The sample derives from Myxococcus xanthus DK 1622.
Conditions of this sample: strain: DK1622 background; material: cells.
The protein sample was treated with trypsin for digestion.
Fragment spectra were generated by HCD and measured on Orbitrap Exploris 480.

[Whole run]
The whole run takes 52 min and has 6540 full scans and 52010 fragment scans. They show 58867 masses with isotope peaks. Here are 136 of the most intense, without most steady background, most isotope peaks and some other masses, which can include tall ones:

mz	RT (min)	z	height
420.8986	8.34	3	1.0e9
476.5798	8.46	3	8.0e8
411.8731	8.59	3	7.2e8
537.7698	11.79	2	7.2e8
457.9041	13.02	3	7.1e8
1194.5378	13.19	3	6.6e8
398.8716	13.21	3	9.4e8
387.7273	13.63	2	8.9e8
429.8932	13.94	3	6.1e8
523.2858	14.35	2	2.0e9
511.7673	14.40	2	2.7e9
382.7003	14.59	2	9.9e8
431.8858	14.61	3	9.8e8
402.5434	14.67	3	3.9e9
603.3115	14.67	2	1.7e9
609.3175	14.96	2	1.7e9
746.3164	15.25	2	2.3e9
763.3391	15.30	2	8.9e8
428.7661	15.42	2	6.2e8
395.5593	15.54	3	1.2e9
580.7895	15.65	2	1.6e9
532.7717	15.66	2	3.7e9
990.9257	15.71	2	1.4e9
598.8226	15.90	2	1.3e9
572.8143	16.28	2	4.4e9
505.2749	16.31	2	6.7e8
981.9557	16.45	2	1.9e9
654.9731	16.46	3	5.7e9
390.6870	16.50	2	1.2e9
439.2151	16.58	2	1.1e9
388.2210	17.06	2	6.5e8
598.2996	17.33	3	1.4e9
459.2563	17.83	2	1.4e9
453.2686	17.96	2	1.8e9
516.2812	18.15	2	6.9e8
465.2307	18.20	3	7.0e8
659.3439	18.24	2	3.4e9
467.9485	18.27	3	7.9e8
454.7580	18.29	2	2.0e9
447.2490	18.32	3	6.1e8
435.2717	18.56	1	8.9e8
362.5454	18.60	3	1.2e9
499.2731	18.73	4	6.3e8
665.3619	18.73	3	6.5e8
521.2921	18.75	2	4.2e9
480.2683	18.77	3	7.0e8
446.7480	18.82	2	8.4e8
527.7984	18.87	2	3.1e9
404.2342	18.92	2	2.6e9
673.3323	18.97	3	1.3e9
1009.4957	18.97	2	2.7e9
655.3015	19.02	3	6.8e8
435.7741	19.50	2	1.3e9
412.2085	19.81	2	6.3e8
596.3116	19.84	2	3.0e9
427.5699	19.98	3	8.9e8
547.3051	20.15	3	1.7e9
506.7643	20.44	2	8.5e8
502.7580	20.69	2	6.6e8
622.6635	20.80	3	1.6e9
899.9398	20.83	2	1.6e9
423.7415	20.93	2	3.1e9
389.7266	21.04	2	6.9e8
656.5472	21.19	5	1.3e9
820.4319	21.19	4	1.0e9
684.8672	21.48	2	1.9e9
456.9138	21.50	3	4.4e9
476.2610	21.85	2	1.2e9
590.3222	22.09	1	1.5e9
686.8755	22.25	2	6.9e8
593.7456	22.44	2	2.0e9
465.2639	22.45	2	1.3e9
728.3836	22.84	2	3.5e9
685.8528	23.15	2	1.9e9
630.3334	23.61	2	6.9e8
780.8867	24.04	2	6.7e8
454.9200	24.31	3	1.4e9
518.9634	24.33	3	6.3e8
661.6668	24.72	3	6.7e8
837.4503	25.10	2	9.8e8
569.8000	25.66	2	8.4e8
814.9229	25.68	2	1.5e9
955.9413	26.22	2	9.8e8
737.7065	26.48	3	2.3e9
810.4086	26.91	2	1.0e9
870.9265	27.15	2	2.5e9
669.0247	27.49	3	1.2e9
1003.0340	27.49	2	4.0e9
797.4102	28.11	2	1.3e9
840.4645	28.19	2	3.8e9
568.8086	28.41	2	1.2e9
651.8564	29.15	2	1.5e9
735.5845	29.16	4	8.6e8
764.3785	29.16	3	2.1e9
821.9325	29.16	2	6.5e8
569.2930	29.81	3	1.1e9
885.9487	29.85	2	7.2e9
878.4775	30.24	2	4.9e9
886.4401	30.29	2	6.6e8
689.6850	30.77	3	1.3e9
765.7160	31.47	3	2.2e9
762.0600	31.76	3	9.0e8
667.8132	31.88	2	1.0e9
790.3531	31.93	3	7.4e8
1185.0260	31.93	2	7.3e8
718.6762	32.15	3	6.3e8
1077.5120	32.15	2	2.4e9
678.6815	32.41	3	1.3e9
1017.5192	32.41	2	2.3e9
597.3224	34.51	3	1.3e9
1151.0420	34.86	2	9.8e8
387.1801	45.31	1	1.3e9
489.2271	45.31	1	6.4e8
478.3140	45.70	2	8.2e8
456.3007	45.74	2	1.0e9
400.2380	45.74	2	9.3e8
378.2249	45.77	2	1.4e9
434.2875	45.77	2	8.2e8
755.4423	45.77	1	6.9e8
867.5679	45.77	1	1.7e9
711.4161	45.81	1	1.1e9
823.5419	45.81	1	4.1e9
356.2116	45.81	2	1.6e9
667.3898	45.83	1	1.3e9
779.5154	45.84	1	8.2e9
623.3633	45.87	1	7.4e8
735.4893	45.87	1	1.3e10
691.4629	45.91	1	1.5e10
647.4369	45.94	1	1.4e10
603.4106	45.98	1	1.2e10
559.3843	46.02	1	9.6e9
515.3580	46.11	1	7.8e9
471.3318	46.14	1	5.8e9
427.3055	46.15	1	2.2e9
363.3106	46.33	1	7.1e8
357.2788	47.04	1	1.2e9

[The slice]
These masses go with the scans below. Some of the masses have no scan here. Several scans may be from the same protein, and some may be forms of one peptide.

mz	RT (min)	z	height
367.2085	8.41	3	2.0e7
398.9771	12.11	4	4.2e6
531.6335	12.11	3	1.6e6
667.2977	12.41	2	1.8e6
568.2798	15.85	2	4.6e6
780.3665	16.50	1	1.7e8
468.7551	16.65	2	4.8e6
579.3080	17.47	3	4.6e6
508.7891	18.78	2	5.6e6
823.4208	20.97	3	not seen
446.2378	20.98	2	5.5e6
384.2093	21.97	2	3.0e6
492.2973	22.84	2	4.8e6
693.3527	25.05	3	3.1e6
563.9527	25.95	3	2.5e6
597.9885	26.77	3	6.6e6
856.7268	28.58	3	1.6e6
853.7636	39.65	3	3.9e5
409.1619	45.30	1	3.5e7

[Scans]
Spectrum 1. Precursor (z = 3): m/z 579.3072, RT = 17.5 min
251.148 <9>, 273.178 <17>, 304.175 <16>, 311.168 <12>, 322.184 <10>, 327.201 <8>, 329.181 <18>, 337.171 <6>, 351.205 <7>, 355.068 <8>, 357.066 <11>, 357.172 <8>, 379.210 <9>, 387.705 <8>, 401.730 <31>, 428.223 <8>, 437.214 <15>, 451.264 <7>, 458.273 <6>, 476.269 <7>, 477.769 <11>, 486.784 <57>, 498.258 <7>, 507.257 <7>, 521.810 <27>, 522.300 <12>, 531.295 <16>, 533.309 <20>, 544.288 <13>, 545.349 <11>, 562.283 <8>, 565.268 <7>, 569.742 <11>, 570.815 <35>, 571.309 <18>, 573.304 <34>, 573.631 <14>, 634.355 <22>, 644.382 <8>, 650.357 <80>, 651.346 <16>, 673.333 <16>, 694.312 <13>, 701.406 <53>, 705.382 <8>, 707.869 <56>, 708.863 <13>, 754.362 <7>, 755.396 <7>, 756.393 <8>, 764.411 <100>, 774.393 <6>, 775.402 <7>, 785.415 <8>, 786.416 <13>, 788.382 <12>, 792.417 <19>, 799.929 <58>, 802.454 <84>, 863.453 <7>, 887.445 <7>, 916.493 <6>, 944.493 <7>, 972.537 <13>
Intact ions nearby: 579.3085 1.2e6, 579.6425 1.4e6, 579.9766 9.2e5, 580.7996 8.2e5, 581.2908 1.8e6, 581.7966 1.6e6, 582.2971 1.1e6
What each peak is: 545.349 (y4) | 273.178 (y4++) | 521.810 (y9++) | 650.357 (y12++) | 707.869 (y13++) | 764.411 (y14++) | 799.929 (y15++) | 322.184 (b3) | 437.214 (b4) | 565.268 (b6) | 694.312 (b7) | 755.396 (y14-H2O++) | 304.175 (b3-H2O) | 573.304 (parent-H2O+++) | 573.631 (parent-NH3+++) | 498.258 (internal PVSVD)
Leading candidate: HALN[Deamidated]GAEPVSVDTLRR - 0.90

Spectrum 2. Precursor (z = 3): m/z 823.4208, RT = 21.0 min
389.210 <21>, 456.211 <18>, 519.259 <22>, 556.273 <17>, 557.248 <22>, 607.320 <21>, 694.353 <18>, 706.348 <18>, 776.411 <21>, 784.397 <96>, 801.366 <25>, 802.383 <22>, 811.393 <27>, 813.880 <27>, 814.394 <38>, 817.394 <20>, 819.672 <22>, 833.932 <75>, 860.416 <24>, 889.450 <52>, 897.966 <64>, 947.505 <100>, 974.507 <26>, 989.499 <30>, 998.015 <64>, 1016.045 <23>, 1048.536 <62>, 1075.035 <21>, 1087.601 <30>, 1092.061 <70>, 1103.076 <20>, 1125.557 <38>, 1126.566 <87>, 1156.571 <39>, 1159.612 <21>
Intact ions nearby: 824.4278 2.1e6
What each peak is: 389.210 (y4) | 974.507 (y9) | 556.273 (y10++) | 784.397 (y15++) | 833.932 (y16++) | 897.966 (y17++) | 947.505 (y18++) | 998.015 (y19++) | 1048.536 (y20++) | 1092.061 (y21++) | 1156.571 (y22++) | 802.383 (b8) | 889.450 (y17-NH3++) | 989.499 (y19-NH3++) | 456.211 (b5-H2O) | 557.248 (b6-H2O)
Leading candidate: GVESTTVQVGAQTVHHYALTGQGK - 0.90

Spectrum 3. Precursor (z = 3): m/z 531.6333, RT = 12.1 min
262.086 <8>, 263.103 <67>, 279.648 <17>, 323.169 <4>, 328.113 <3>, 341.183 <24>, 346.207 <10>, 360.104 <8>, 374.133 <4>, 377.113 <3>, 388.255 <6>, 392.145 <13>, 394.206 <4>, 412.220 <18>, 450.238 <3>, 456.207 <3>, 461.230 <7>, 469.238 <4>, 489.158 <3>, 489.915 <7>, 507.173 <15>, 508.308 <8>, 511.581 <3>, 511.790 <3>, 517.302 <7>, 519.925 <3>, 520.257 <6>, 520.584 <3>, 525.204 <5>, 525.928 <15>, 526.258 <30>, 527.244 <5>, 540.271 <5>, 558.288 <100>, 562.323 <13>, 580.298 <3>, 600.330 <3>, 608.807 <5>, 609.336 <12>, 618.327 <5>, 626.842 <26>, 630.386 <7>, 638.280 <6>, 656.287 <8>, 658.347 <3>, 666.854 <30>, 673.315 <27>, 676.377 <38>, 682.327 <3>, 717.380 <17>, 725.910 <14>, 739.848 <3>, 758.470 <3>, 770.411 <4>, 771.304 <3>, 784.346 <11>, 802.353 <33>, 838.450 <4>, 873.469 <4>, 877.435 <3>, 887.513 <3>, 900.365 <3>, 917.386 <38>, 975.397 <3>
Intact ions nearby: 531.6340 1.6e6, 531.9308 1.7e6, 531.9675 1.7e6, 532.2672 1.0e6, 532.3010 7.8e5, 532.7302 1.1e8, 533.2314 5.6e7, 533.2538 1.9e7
What each peak is: 609.336 (y5) | 511.790 (y9++) | 562.323 (y10++) | 626.842 (y11++) | 676.377 (y12++) | 725.910 (y13++) | 618.327 (y11-NH3++)
Leading candidate: AAVVETTGVRPHTVR - 0.90
Looks chimeric with: C[Carbamidomethyl]TDSDKEKIEGAIK (3+), giving 262.086 (b2) | 377.113 (b3) | 388.255 (y4) | 517.302 (y5) | 630.386 (y6)

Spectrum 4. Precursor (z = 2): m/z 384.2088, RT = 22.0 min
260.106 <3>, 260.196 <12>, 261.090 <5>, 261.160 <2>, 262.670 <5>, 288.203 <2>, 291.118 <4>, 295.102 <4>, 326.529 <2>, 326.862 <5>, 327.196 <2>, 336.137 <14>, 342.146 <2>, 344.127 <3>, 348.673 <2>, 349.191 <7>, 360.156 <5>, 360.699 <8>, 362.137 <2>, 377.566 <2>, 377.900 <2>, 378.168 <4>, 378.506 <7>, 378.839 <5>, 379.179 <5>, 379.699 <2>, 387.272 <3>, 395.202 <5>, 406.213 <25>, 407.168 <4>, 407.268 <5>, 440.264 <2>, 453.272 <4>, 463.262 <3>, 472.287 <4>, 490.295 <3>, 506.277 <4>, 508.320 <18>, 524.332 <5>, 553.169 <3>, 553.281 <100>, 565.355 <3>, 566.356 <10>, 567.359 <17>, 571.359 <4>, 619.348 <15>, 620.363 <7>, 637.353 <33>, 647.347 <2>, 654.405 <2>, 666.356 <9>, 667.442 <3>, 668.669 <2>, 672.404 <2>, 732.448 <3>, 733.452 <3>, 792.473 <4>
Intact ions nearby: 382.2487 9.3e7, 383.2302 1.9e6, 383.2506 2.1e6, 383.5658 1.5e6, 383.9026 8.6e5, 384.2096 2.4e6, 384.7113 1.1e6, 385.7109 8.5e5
What each peak is: 349.191 (y3) | 406.213 (y4) | 553.281 (y5) | 666.356 (y6) | 260.106 (internal GMA) | 336.137 (internal FGM)
Leading candidate: TLFGMAK - 0.70

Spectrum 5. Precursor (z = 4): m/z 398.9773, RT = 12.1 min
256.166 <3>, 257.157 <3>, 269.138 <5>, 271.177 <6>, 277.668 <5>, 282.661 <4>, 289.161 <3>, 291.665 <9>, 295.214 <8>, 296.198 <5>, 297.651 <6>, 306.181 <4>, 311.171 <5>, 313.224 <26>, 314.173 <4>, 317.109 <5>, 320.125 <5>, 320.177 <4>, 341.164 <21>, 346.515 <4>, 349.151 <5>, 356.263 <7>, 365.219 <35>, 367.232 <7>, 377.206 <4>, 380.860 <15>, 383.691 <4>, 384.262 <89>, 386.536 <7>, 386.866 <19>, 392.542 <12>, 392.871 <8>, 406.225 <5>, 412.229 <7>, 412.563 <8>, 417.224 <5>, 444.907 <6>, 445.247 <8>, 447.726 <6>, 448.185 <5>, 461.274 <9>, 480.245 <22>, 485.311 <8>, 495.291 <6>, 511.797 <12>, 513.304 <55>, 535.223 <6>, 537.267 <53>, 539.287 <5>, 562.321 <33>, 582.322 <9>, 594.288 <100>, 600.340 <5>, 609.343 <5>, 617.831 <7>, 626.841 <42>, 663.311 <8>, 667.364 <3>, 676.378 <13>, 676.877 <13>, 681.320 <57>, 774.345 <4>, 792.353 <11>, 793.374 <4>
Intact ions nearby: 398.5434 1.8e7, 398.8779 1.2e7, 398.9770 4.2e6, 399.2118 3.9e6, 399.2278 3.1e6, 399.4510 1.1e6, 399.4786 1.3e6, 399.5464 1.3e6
Same neutral mass as scan 3, at another charge and at about the same time. The peaks in common include that scan's y5, y9++, y10++, y11++ and y12++.
What each peak is: 609.343 (y5) | 461.274 (y8++) | 511.797 (y9++) | 562.321 (y10++) | 626.841 (y11++) | 676.378 (y12++) | 257.157 (y2-NH3) | 617.831 (y11-H2O++) | 667.364 (y12-H2O++) | 676.877 (y12++ 13C)
Leading candidate: AAVVETTGVRPHTVR - 0.90

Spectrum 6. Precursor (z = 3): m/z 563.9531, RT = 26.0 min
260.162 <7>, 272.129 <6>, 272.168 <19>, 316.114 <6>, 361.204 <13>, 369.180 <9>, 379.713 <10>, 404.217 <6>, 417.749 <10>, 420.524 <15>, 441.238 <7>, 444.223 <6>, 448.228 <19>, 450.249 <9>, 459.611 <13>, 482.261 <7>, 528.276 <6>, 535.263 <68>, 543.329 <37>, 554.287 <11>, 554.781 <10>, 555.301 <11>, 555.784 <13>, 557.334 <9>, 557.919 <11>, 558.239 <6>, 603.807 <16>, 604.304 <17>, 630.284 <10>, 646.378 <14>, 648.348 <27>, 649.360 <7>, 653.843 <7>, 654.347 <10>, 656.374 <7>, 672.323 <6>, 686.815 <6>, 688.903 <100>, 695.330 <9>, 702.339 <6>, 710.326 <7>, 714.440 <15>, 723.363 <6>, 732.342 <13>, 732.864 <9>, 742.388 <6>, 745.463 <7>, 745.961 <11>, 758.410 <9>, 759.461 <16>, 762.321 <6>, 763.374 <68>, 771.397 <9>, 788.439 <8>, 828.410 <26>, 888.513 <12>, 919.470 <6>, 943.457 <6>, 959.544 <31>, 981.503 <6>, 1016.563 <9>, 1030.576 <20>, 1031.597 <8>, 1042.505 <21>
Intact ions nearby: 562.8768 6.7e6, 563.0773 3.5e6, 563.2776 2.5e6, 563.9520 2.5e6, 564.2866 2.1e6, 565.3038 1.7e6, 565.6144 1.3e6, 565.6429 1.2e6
What each peak is: 361.204 (y2) | 448.228 (y3) | 535.263 (y4) | 648.348 (y5) | 763.374 (y6) | 919.470 (y8) | 656.374 (b6) | 771.397 (b7) | 828.410 (b8) | 1042.505 (b10) | 316.114 (internal DAE)
Leading candidate: VKDAELDGVDLSSWR - 0.99

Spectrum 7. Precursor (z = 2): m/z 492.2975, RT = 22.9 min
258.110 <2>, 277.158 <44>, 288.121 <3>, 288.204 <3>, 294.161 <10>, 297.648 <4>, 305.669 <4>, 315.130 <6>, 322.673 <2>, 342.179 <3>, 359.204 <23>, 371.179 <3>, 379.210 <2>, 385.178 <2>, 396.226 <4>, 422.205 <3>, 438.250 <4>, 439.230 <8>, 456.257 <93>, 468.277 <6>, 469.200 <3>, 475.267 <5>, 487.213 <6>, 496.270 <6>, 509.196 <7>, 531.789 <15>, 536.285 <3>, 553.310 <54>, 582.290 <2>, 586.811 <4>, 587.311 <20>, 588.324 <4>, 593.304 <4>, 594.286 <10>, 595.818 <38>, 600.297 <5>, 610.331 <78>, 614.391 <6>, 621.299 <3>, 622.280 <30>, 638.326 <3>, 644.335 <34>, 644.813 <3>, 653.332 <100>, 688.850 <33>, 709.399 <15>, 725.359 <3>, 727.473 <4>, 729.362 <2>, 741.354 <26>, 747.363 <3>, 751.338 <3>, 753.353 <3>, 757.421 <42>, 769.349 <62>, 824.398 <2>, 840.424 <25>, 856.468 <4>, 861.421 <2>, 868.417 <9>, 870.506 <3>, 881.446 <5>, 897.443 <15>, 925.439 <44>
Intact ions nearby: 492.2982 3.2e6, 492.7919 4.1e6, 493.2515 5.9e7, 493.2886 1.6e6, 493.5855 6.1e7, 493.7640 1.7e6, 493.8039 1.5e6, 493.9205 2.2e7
What each peak is: 587.311 (y5) | 294.161 (y5++) | 644.335 (y6) | 322.673 (y6++) | 757.421 (y7) | 379.210 (y7++) | 870.506 (y8)
Leading candidate: LLLGPSVER - 0.90

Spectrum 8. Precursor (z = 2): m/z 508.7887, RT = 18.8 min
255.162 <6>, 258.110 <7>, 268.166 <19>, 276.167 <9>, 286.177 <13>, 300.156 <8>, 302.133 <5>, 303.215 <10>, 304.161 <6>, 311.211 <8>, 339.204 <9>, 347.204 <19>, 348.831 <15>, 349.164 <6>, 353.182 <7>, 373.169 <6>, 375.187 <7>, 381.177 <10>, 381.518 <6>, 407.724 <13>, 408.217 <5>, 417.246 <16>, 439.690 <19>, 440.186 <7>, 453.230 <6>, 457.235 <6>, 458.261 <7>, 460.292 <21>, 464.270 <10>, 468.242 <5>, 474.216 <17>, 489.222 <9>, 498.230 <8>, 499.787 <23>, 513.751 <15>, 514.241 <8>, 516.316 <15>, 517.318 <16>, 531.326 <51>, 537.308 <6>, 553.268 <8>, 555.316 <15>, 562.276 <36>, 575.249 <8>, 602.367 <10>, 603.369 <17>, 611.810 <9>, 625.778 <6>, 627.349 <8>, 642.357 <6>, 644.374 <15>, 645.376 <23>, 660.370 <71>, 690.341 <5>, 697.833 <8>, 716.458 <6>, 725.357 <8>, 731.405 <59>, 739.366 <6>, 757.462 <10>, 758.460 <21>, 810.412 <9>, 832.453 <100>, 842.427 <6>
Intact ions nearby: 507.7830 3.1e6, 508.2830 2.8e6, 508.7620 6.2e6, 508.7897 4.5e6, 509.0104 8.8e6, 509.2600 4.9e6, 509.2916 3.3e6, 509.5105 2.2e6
What each peak is: 276.167 (y2) | 347.204 (y3) | 460.292 (y4) | 531.326 (y5) | 660.370 (y6) | 731.405 (y7) | 832.453 (y8) | 286.177 (b3) | 642.357 (y6-H2O) | 407.724 (y8-H2O++) | 408.217 (y8-NH3++) | 464.270 (y9-H2O++) | 268.166 (b3-H2O) | 339.204 (b4-H2O) | 468.242 (b5-H2O) | 499.787 (parent-H2O++) | 302.133 (internal TAE)
Leading candidate: ALTAEALATR - 0.99

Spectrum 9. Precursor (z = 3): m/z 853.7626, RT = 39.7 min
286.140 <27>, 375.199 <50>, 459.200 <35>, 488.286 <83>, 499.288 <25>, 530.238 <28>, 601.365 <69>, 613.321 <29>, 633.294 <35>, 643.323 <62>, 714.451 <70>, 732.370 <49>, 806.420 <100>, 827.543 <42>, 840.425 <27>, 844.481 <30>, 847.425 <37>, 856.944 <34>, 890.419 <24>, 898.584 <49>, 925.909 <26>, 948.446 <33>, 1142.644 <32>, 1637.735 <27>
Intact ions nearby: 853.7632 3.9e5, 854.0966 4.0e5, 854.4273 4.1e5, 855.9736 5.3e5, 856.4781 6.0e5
What each peak is: 375.199 (y3) | 488.286 (y4) | 601.365 (y5) | 714.451 (y6) | 827.543 (y7) | 898.584 (y8) | 1142.644 (y10) | 806.420 (y15++) | 856.944 (y16++) | 459.200 (b5) | 530.238 (b6) | 643.323 (b7) | 847.425 (b9) | 948.446 (b10)
Leading candidate: AGC[Carbamidomethyl]AVALGFTPEGGEDEALLILAER - 0.99

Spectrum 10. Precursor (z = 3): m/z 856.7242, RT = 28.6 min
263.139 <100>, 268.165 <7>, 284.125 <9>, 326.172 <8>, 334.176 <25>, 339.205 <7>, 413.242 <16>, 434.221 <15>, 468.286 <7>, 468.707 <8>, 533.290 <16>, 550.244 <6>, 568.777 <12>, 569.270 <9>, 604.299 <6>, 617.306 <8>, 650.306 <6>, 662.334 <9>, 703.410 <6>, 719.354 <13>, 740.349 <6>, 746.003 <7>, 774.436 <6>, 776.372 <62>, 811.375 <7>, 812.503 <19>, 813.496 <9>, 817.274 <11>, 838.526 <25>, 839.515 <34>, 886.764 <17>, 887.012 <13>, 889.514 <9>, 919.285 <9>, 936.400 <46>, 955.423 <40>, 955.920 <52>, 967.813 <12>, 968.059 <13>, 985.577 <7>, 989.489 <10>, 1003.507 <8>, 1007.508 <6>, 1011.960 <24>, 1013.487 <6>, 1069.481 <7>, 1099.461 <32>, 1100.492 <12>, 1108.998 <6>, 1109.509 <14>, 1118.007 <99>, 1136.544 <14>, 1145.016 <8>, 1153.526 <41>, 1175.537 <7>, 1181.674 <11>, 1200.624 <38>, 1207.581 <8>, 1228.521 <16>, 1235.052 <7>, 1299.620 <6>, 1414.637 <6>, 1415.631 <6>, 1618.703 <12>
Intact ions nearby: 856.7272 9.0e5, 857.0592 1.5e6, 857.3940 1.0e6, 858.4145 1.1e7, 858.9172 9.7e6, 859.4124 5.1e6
What each peak is: 434.221 (y3) | 533.290 (y4) | 662.334 (y5) | 719.354 (y6) | 776.372 (y7) | 936.400 (y8) | 468.707 (y8++) | 1099.461 (y9) | 550.244 (y9++) | 1228.521 (y10) | 1414.637 (y12) | 1618.703 (y14) | 955.423 (y17++) | 1011.960 (y18++) | 1069.481 (y19++) | 1118.007 (y20++) | 1153.526 (y21++) | 1235.052 (y22++) | 263.139 (b2) | 334.176 (b3) | 1007.508 (b10) | 1108.998 (y20-H2O++) | 1109.509 (y20-NH3++) | 1145.016 (y21-NH3++) | 989.489 (b10-H2O) | 1136.544 (b11-H2O) | 568.777 (b11-H2O++) | 268.165 (internal LPG) | 284.125 (internal APD) | 326.172 (internal PDL) | 617.306 (internal PDLPGH) | 955.920 (y17++ 13C) | 1415.631 (y12 13C)
Leading candidate: VYAPDLPGHGFSVEYC[Carbamidomethyl]GGEVC[Carbamidomethyl]VR - 0.99

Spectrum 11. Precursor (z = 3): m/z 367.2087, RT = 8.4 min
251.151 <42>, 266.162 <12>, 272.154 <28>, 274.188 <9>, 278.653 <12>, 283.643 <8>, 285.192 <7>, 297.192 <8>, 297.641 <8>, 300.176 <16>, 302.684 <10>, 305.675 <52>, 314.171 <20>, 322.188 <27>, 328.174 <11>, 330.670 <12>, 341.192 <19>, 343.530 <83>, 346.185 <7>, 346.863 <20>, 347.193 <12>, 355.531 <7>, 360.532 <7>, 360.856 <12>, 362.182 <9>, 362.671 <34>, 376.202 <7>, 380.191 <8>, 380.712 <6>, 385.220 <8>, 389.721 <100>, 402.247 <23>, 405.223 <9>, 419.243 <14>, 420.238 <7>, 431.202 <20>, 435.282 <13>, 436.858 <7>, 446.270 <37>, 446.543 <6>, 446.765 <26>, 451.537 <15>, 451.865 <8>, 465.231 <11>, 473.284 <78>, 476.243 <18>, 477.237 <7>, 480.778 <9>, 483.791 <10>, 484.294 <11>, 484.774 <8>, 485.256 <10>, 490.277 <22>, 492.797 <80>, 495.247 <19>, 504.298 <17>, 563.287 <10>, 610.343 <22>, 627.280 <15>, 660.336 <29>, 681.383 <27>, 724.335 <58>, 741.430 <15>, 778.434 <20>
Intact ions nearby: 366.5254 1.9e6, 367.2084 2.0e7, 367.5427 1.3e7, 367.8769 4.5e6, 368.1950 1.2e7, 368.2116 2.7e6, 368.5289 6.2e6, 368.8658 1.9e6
What each peak is: 274.188 (y2) | 402.247 (y3) | 473.284 (y4) | 610.343 (y5) | 305.675 (y5++) | 681.383 (y6) | 341.192 (y6++) | 778.434 (y7) | 389.721 (y7++) | 343.530 (y9+++) | 322.188 (b3) | 419.243 (b4) | 490.277 (b5) | 314.171 (b6++) | 385.220 (y3-NH3)
Leading candidate: AHLPAHAQVR - 0.99

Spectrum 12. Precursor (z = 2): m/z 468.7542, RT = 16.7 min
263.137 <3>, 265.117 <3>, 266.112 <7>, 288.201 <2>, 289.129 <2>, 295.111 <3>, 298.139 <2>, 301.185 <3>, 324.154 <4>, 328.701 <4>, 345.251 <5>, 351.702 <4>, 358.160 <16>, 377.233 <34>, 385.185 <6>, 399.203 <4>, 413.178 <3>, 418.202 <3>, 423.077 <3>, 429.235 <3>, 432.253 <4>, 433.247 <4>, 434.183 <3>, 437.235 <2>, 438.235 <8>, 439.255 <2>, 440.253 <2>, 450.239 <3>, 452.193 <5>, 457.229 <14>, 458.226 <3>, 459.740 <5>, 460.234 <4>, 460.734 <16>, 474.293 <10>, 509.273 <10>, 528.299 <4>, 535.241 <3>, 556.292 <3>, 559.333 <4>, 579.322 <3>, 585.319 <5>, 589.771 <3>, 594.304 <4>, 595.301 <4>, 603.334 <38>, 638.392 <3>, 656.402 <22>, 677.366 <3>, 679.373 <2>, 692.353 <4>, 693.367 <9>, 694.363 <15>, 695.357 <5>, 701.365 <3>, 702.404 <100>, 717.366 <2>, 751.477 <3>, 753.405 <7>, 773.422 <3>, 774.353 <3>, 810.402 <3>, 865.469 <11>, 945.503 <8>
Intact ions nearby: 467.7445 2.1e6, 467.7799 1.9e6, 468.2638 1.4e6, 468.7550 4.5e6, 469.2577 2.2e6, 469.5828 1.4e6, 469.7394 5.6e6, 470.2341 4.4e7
What each peak is: 345.251 (y3) | 474.293 (y4) | 603.334 (y5) | 702.404 (y6) | 351.702 (y6++) | 865.469 (y7) | 585.319 (y5-H2O) | 358.160 (internal VEE) | 457.229 (internal VEEV)
Leading candidate: AYVEEVVK - 0.99

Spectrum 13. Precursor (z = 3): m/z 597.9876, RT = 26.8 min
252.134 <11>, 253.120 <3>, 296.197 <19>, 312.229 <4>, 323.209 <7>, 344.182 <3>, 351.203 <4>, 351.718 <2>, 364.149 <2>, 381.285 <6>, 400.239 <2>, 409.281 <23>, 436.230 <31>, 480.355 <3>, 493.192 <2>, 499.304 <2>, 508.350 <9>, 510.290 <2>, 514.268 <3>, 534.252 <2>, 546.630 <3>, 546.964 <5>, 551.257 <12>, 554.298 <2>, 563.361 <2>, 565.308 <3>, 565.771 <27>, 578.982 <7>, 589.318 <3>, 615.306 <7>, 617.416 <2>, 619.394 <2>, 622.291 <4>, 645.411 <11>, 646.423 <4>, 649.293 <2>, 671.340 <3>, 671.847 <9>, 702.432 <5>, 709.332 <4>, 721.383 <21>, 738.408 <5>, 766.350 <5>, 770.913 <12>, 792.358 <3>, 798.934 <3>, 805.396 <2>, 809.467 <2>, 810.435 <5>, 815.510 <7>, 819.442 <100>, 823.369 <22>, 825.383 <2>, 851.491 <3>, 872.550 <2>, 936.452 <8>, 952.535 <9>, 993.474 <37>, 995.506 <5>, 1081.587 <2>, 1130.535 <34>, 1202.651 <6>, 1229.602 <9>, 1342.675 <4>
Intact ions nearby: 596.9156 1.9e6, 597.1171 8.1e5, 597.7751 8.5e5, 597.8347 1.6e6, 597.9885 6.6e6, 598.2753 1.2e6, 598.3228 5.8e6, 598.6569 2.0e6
What each peak is: 436.230 (y4) | 551.257 (y5) | 622.291 (y6) | 709.332 (y7) | 766.350 (y8) | 823.369 (y9) | 936.452 (y10) | 993.474 (y11) | 1130.535 (y12) | 565.771 (y12++) | 1229.602 (y13) | 615.306 (y13++) | 1342.675 (y14) | 671.847 (y14++) | 721.383 (y15++) | 770.913 (y16++) | 819.442 (y17++) | 546.630 (y17+++) | 578.982 (y18+++) | 252.134 (b3) | 351.203 (b4) | 563.361 (b6) | 810.435 (y17-H2O++) | 323.209 (a4) | 296.197 (internal PVV) | 312.229 (internal VVL) | 409.281 (internal PVVL) | 508.350 (internal PVVLV) | 645.411 (internal PVVLVH) | 546.964 (y17+++ 13C)
Leading candidate: GPPVVLVHGLGGSAN[Deamidated]GFGR - 0.99

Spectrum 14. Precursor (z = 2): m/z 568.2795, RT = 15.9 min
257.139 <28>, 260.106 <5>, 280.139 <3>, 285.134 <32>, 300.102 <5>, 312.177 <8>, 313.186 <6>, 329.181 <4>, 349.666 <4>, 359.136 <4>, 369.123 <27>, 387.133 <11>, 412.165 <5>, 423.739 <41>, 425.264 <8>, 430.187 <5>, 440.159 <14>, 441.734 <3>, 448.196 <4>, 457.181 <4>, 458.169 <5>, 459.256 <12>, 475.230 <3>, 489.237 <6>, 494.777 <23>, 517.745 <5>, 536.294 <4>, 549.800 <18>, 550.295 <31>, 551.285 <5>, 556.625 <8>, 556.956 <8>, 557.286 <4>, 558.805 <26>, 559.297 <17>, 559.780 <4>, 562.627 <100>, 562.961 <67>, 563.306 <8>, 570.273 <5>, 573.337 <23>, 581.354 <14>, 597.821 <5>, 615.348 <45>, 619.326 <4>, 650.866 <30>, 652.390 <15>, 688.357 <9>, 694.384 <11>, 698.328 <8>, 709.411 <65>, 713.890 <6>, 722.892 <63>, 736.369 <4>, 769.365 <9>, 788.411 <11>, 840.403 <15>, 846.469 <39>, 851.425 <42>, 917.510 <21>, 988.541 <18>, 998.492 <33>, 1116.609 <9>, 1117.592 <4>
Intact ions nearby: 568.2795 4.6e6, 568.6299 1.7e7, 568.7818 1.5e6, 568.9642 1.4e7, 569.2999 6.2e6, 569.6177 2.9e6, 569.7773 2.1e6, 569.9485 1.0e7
What each peak is: 573.337 (y5) | 688.357 (y6) | 851.425 (y7) | 998.492 (y8) | 285.134 (b2) | 448.196 (b3) | 430.187 (b3-H2O) | 257.139 (a2)
Leading candidate: HFYDTPTVR - 0.99

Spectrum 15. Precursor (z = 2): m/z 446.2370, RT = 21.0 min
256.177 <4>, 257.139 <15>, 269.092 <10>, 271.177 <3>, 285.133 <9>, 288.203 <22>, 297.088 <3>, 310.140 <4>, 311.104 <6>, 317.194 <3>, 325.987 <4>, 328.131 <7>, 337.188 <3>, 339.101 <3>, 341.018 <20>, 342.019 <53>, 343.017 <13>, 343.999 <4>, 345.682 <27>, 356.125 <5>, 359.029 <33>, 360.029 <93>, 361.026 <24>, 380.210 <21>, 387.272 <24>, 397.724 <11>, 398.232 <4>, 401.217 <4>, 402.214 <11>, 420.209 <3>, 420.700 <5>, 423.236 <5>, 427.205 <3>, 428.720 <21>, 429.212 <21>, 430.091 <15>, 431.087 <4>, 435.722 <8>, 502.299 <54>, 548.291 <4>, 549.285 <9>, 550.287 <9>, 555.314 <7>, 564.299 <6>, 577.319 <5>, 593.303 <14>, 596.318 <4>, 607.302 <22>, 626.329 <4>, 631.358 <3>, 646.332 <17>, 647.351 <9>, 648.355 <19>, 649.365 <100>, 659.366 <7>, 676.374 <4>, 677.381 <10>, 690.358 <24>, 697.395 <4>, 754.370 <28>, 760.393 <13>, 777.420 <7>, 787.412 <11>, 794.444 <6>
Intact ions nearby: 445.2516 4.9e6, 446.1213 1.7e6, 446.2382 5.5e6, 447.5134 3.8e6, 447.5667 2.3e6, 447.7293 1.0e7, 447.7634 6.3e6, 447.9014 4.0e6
What each peak is: 288.203 (y2) | 387.272 (y3) | 502.299 (y4) | 649.365 (y5) | 777.420 (y6) | 271.177 (y2-NH3) | 631.358 (y5-H2O) | 760.393 (y6-NH3) | 380.210 (y6-H2O++)
Leading candidate: NQFDVLR - 0.99

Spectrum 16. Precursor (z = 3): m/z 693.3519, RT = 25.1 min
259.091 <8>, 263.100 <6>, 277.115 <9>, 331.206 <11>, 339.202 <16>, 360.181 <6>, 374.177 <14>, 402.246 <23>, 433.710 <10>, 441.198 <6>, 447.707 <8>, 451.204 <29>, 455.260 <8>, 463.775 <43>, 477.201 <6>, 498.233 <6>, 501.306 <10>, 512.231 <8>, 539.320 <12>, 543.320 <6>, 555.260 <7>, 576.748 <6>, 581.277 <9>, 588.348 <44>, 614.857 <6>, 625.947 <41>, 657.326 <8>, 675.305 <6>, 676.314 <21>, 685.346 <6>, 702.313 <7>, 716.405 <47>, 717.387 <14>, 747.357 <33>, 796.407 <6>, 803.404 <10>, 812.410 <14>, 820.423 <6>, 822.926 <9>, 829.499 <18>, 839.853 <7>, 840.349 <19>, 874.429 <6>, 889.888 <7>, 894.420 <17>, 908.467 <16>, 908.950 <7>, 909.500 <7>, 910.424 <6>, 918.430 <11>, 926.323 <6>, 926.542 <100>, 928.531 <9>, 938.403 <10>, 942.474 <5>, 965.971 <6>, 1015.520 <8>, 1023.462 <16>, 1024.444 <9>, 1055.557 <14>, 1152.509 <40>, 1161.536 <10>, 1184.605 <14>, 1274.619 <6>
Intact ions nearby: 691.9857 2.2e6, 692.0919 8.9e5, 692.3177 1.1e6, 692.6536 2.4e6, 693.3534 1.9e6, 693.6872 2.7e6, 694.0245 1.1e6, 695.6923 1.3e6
What each peak is: 331.206 (y3) | 402.246 (y4) | 501.306 (y5) | 588.348 (y6) | 716.405 (y7) | 829.499 (y8) | 926.542 (y9) | 463.775 (y9++) | 1184.605 (y11) | 451.204 (b5) | 676.314 (b7) | 747.357 (b8) | 374.177 (b8++) | 894.420 (b9) | 447.707 (b9++) | 1023.462 (b10) | 512.231 (b10++) | 1152.509 (b11) | 576.748 (b11++) | 874.429 (b17++) | 909.500 (y9-NH3) | 455.260 (y9-NH3++) | 259.091 (internal EE) | 339.202 (internal PLQ) | 477.201 (internal AFEE) | 702.313 (internal PQAFEE)
Leading candidate: GANHAPQAFEEPLQSVAGVR - 0.99

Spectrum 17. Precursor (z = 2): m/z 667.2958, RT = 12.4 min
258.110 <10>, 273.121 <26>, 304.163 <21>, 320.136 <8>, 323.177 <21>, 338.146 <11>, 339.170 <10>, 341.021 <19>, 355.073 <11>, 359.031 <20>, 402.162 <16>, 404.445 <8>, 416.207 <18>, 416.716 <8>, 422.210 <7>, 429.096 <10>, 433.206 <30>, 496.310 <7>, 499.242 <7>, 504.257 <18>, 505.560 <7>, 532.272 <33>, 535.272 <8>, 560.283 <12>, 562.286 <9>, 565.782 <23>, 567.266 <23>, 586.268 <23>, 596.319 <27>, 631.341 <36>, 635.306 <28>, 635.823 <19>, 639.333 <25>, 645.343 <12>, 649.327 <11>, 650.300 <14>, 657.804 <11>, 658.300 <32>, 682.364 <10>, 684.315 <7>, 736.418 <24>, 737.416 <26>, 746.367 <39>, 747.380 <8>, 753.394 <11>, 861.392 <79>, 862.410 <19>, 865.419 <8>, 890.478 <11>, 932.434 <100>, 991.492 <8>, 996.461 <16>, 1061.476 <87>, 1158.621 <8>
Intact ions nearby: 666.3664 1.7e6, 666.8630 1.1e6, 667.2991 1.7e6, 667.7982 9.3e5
What each peak is: 304.163 (y2) | 433.206 (y3) | 532.272 (y4) | 631.341 (y5) | 746.367 (y6) | 861.392 (y7) | 932.434 (y8) | 1061.476 (y9) | 273.121 (b3) | 402.162 (b4) | 586.268 (y10-H2O++) | 658.300 (parent-H2O++) | 258.110 (internal QE)
Leading candidate: SGQEADDVVEER - 0.99

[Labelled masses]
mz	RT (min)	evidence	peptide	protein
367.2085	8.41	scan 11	AHLPAHAQVR	Hydrolase, alpha/beta fold family (Q1D0E1)
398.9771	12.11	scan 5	AAVVETTGVRPHTVR	AMP-binding protein (Q1CXX0)
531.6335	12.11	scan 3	AAVVETTGVRPHTVR	AMP-binding protein (Q1CXX0)
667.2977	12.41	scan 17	SGQEADDVVEER	AMP-binding protein (Q1CXX0)
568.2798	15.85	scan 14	HFYDTPTVR	Hydrolase, alpha/beta fold family (Q1D0E1)
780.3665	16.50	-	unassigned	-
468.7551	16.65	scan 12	AYVEEVVK	Hydrolase, alpha/beta fold family (Q1D0E1)
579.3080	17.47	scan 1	HALN[Deamidated]GAEPVSVDTLRR	AMP-binding protein (Q1CXX0)
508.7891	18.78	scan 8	ALTAEALATR	Hydrolase, alpha/beta fold family (Q1D0E1)
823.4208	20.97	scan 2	GVESTTVQVGAQTVHHYALTGQGK	Hydrolase, alpha/beta fold family (Q1D0E1)
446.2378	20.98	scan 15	NQFDVLR	Hydrolase, alpha/beta fold family (Q1D0E1)
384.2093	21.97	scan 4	TLFGMAK (uncertain)	Hydrolase, alpha/beta fold family (Q1D0E1), if the peptide is right
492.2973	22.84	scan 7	LLLGPSVER	AMP-binding protein (Q1CXX0)
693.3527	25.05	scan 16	GANHAPQAFEEPLQSVAGVR	AMP-binding protein (Q1CXX0)
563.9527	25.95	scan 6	VKDAELDGVDLSSWR	AMP-binding protein (Q1CXX0)
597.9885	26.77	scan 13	GPPVVLVHGLGGSAN[Deamidated]GFGR	Hydrolase, alpha/beta fold family (Q1D0E1)
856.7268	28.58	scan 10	VYAPDLPGHGFSVEYC[Carbamidomethyl]GGEVC[Carbamidomethyl]VR	Hydrolase, alpha/beta fold family (Q1D0E1)
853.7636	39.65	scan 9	AGC[Carbamidomethyl]AVALGFTPEGGEDEALLILAER	AMP-binding protein (Q1CXX0)
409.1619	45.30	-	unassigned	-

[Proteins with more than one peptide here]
- Scans 1, 3, 5, 6, 7, 9, 16 and 17: 7 peptides of AMP-binding protein (MXAN_6636, Q1CXX0). These scans cover residues 138-146, 286-316, 461-517 and 520-534 of its 592 residues.
- Scans 2, 8, 10, 11, 12, 13, 14 and 15: 8 peptides of Hydrolase, alpha/beta fold family (MXAN_5745, Q1D0E1). These scans cover residues 19-61, 73-110, 193-211 and 247-256 of its 286 residues. Scan 4 may belong here too.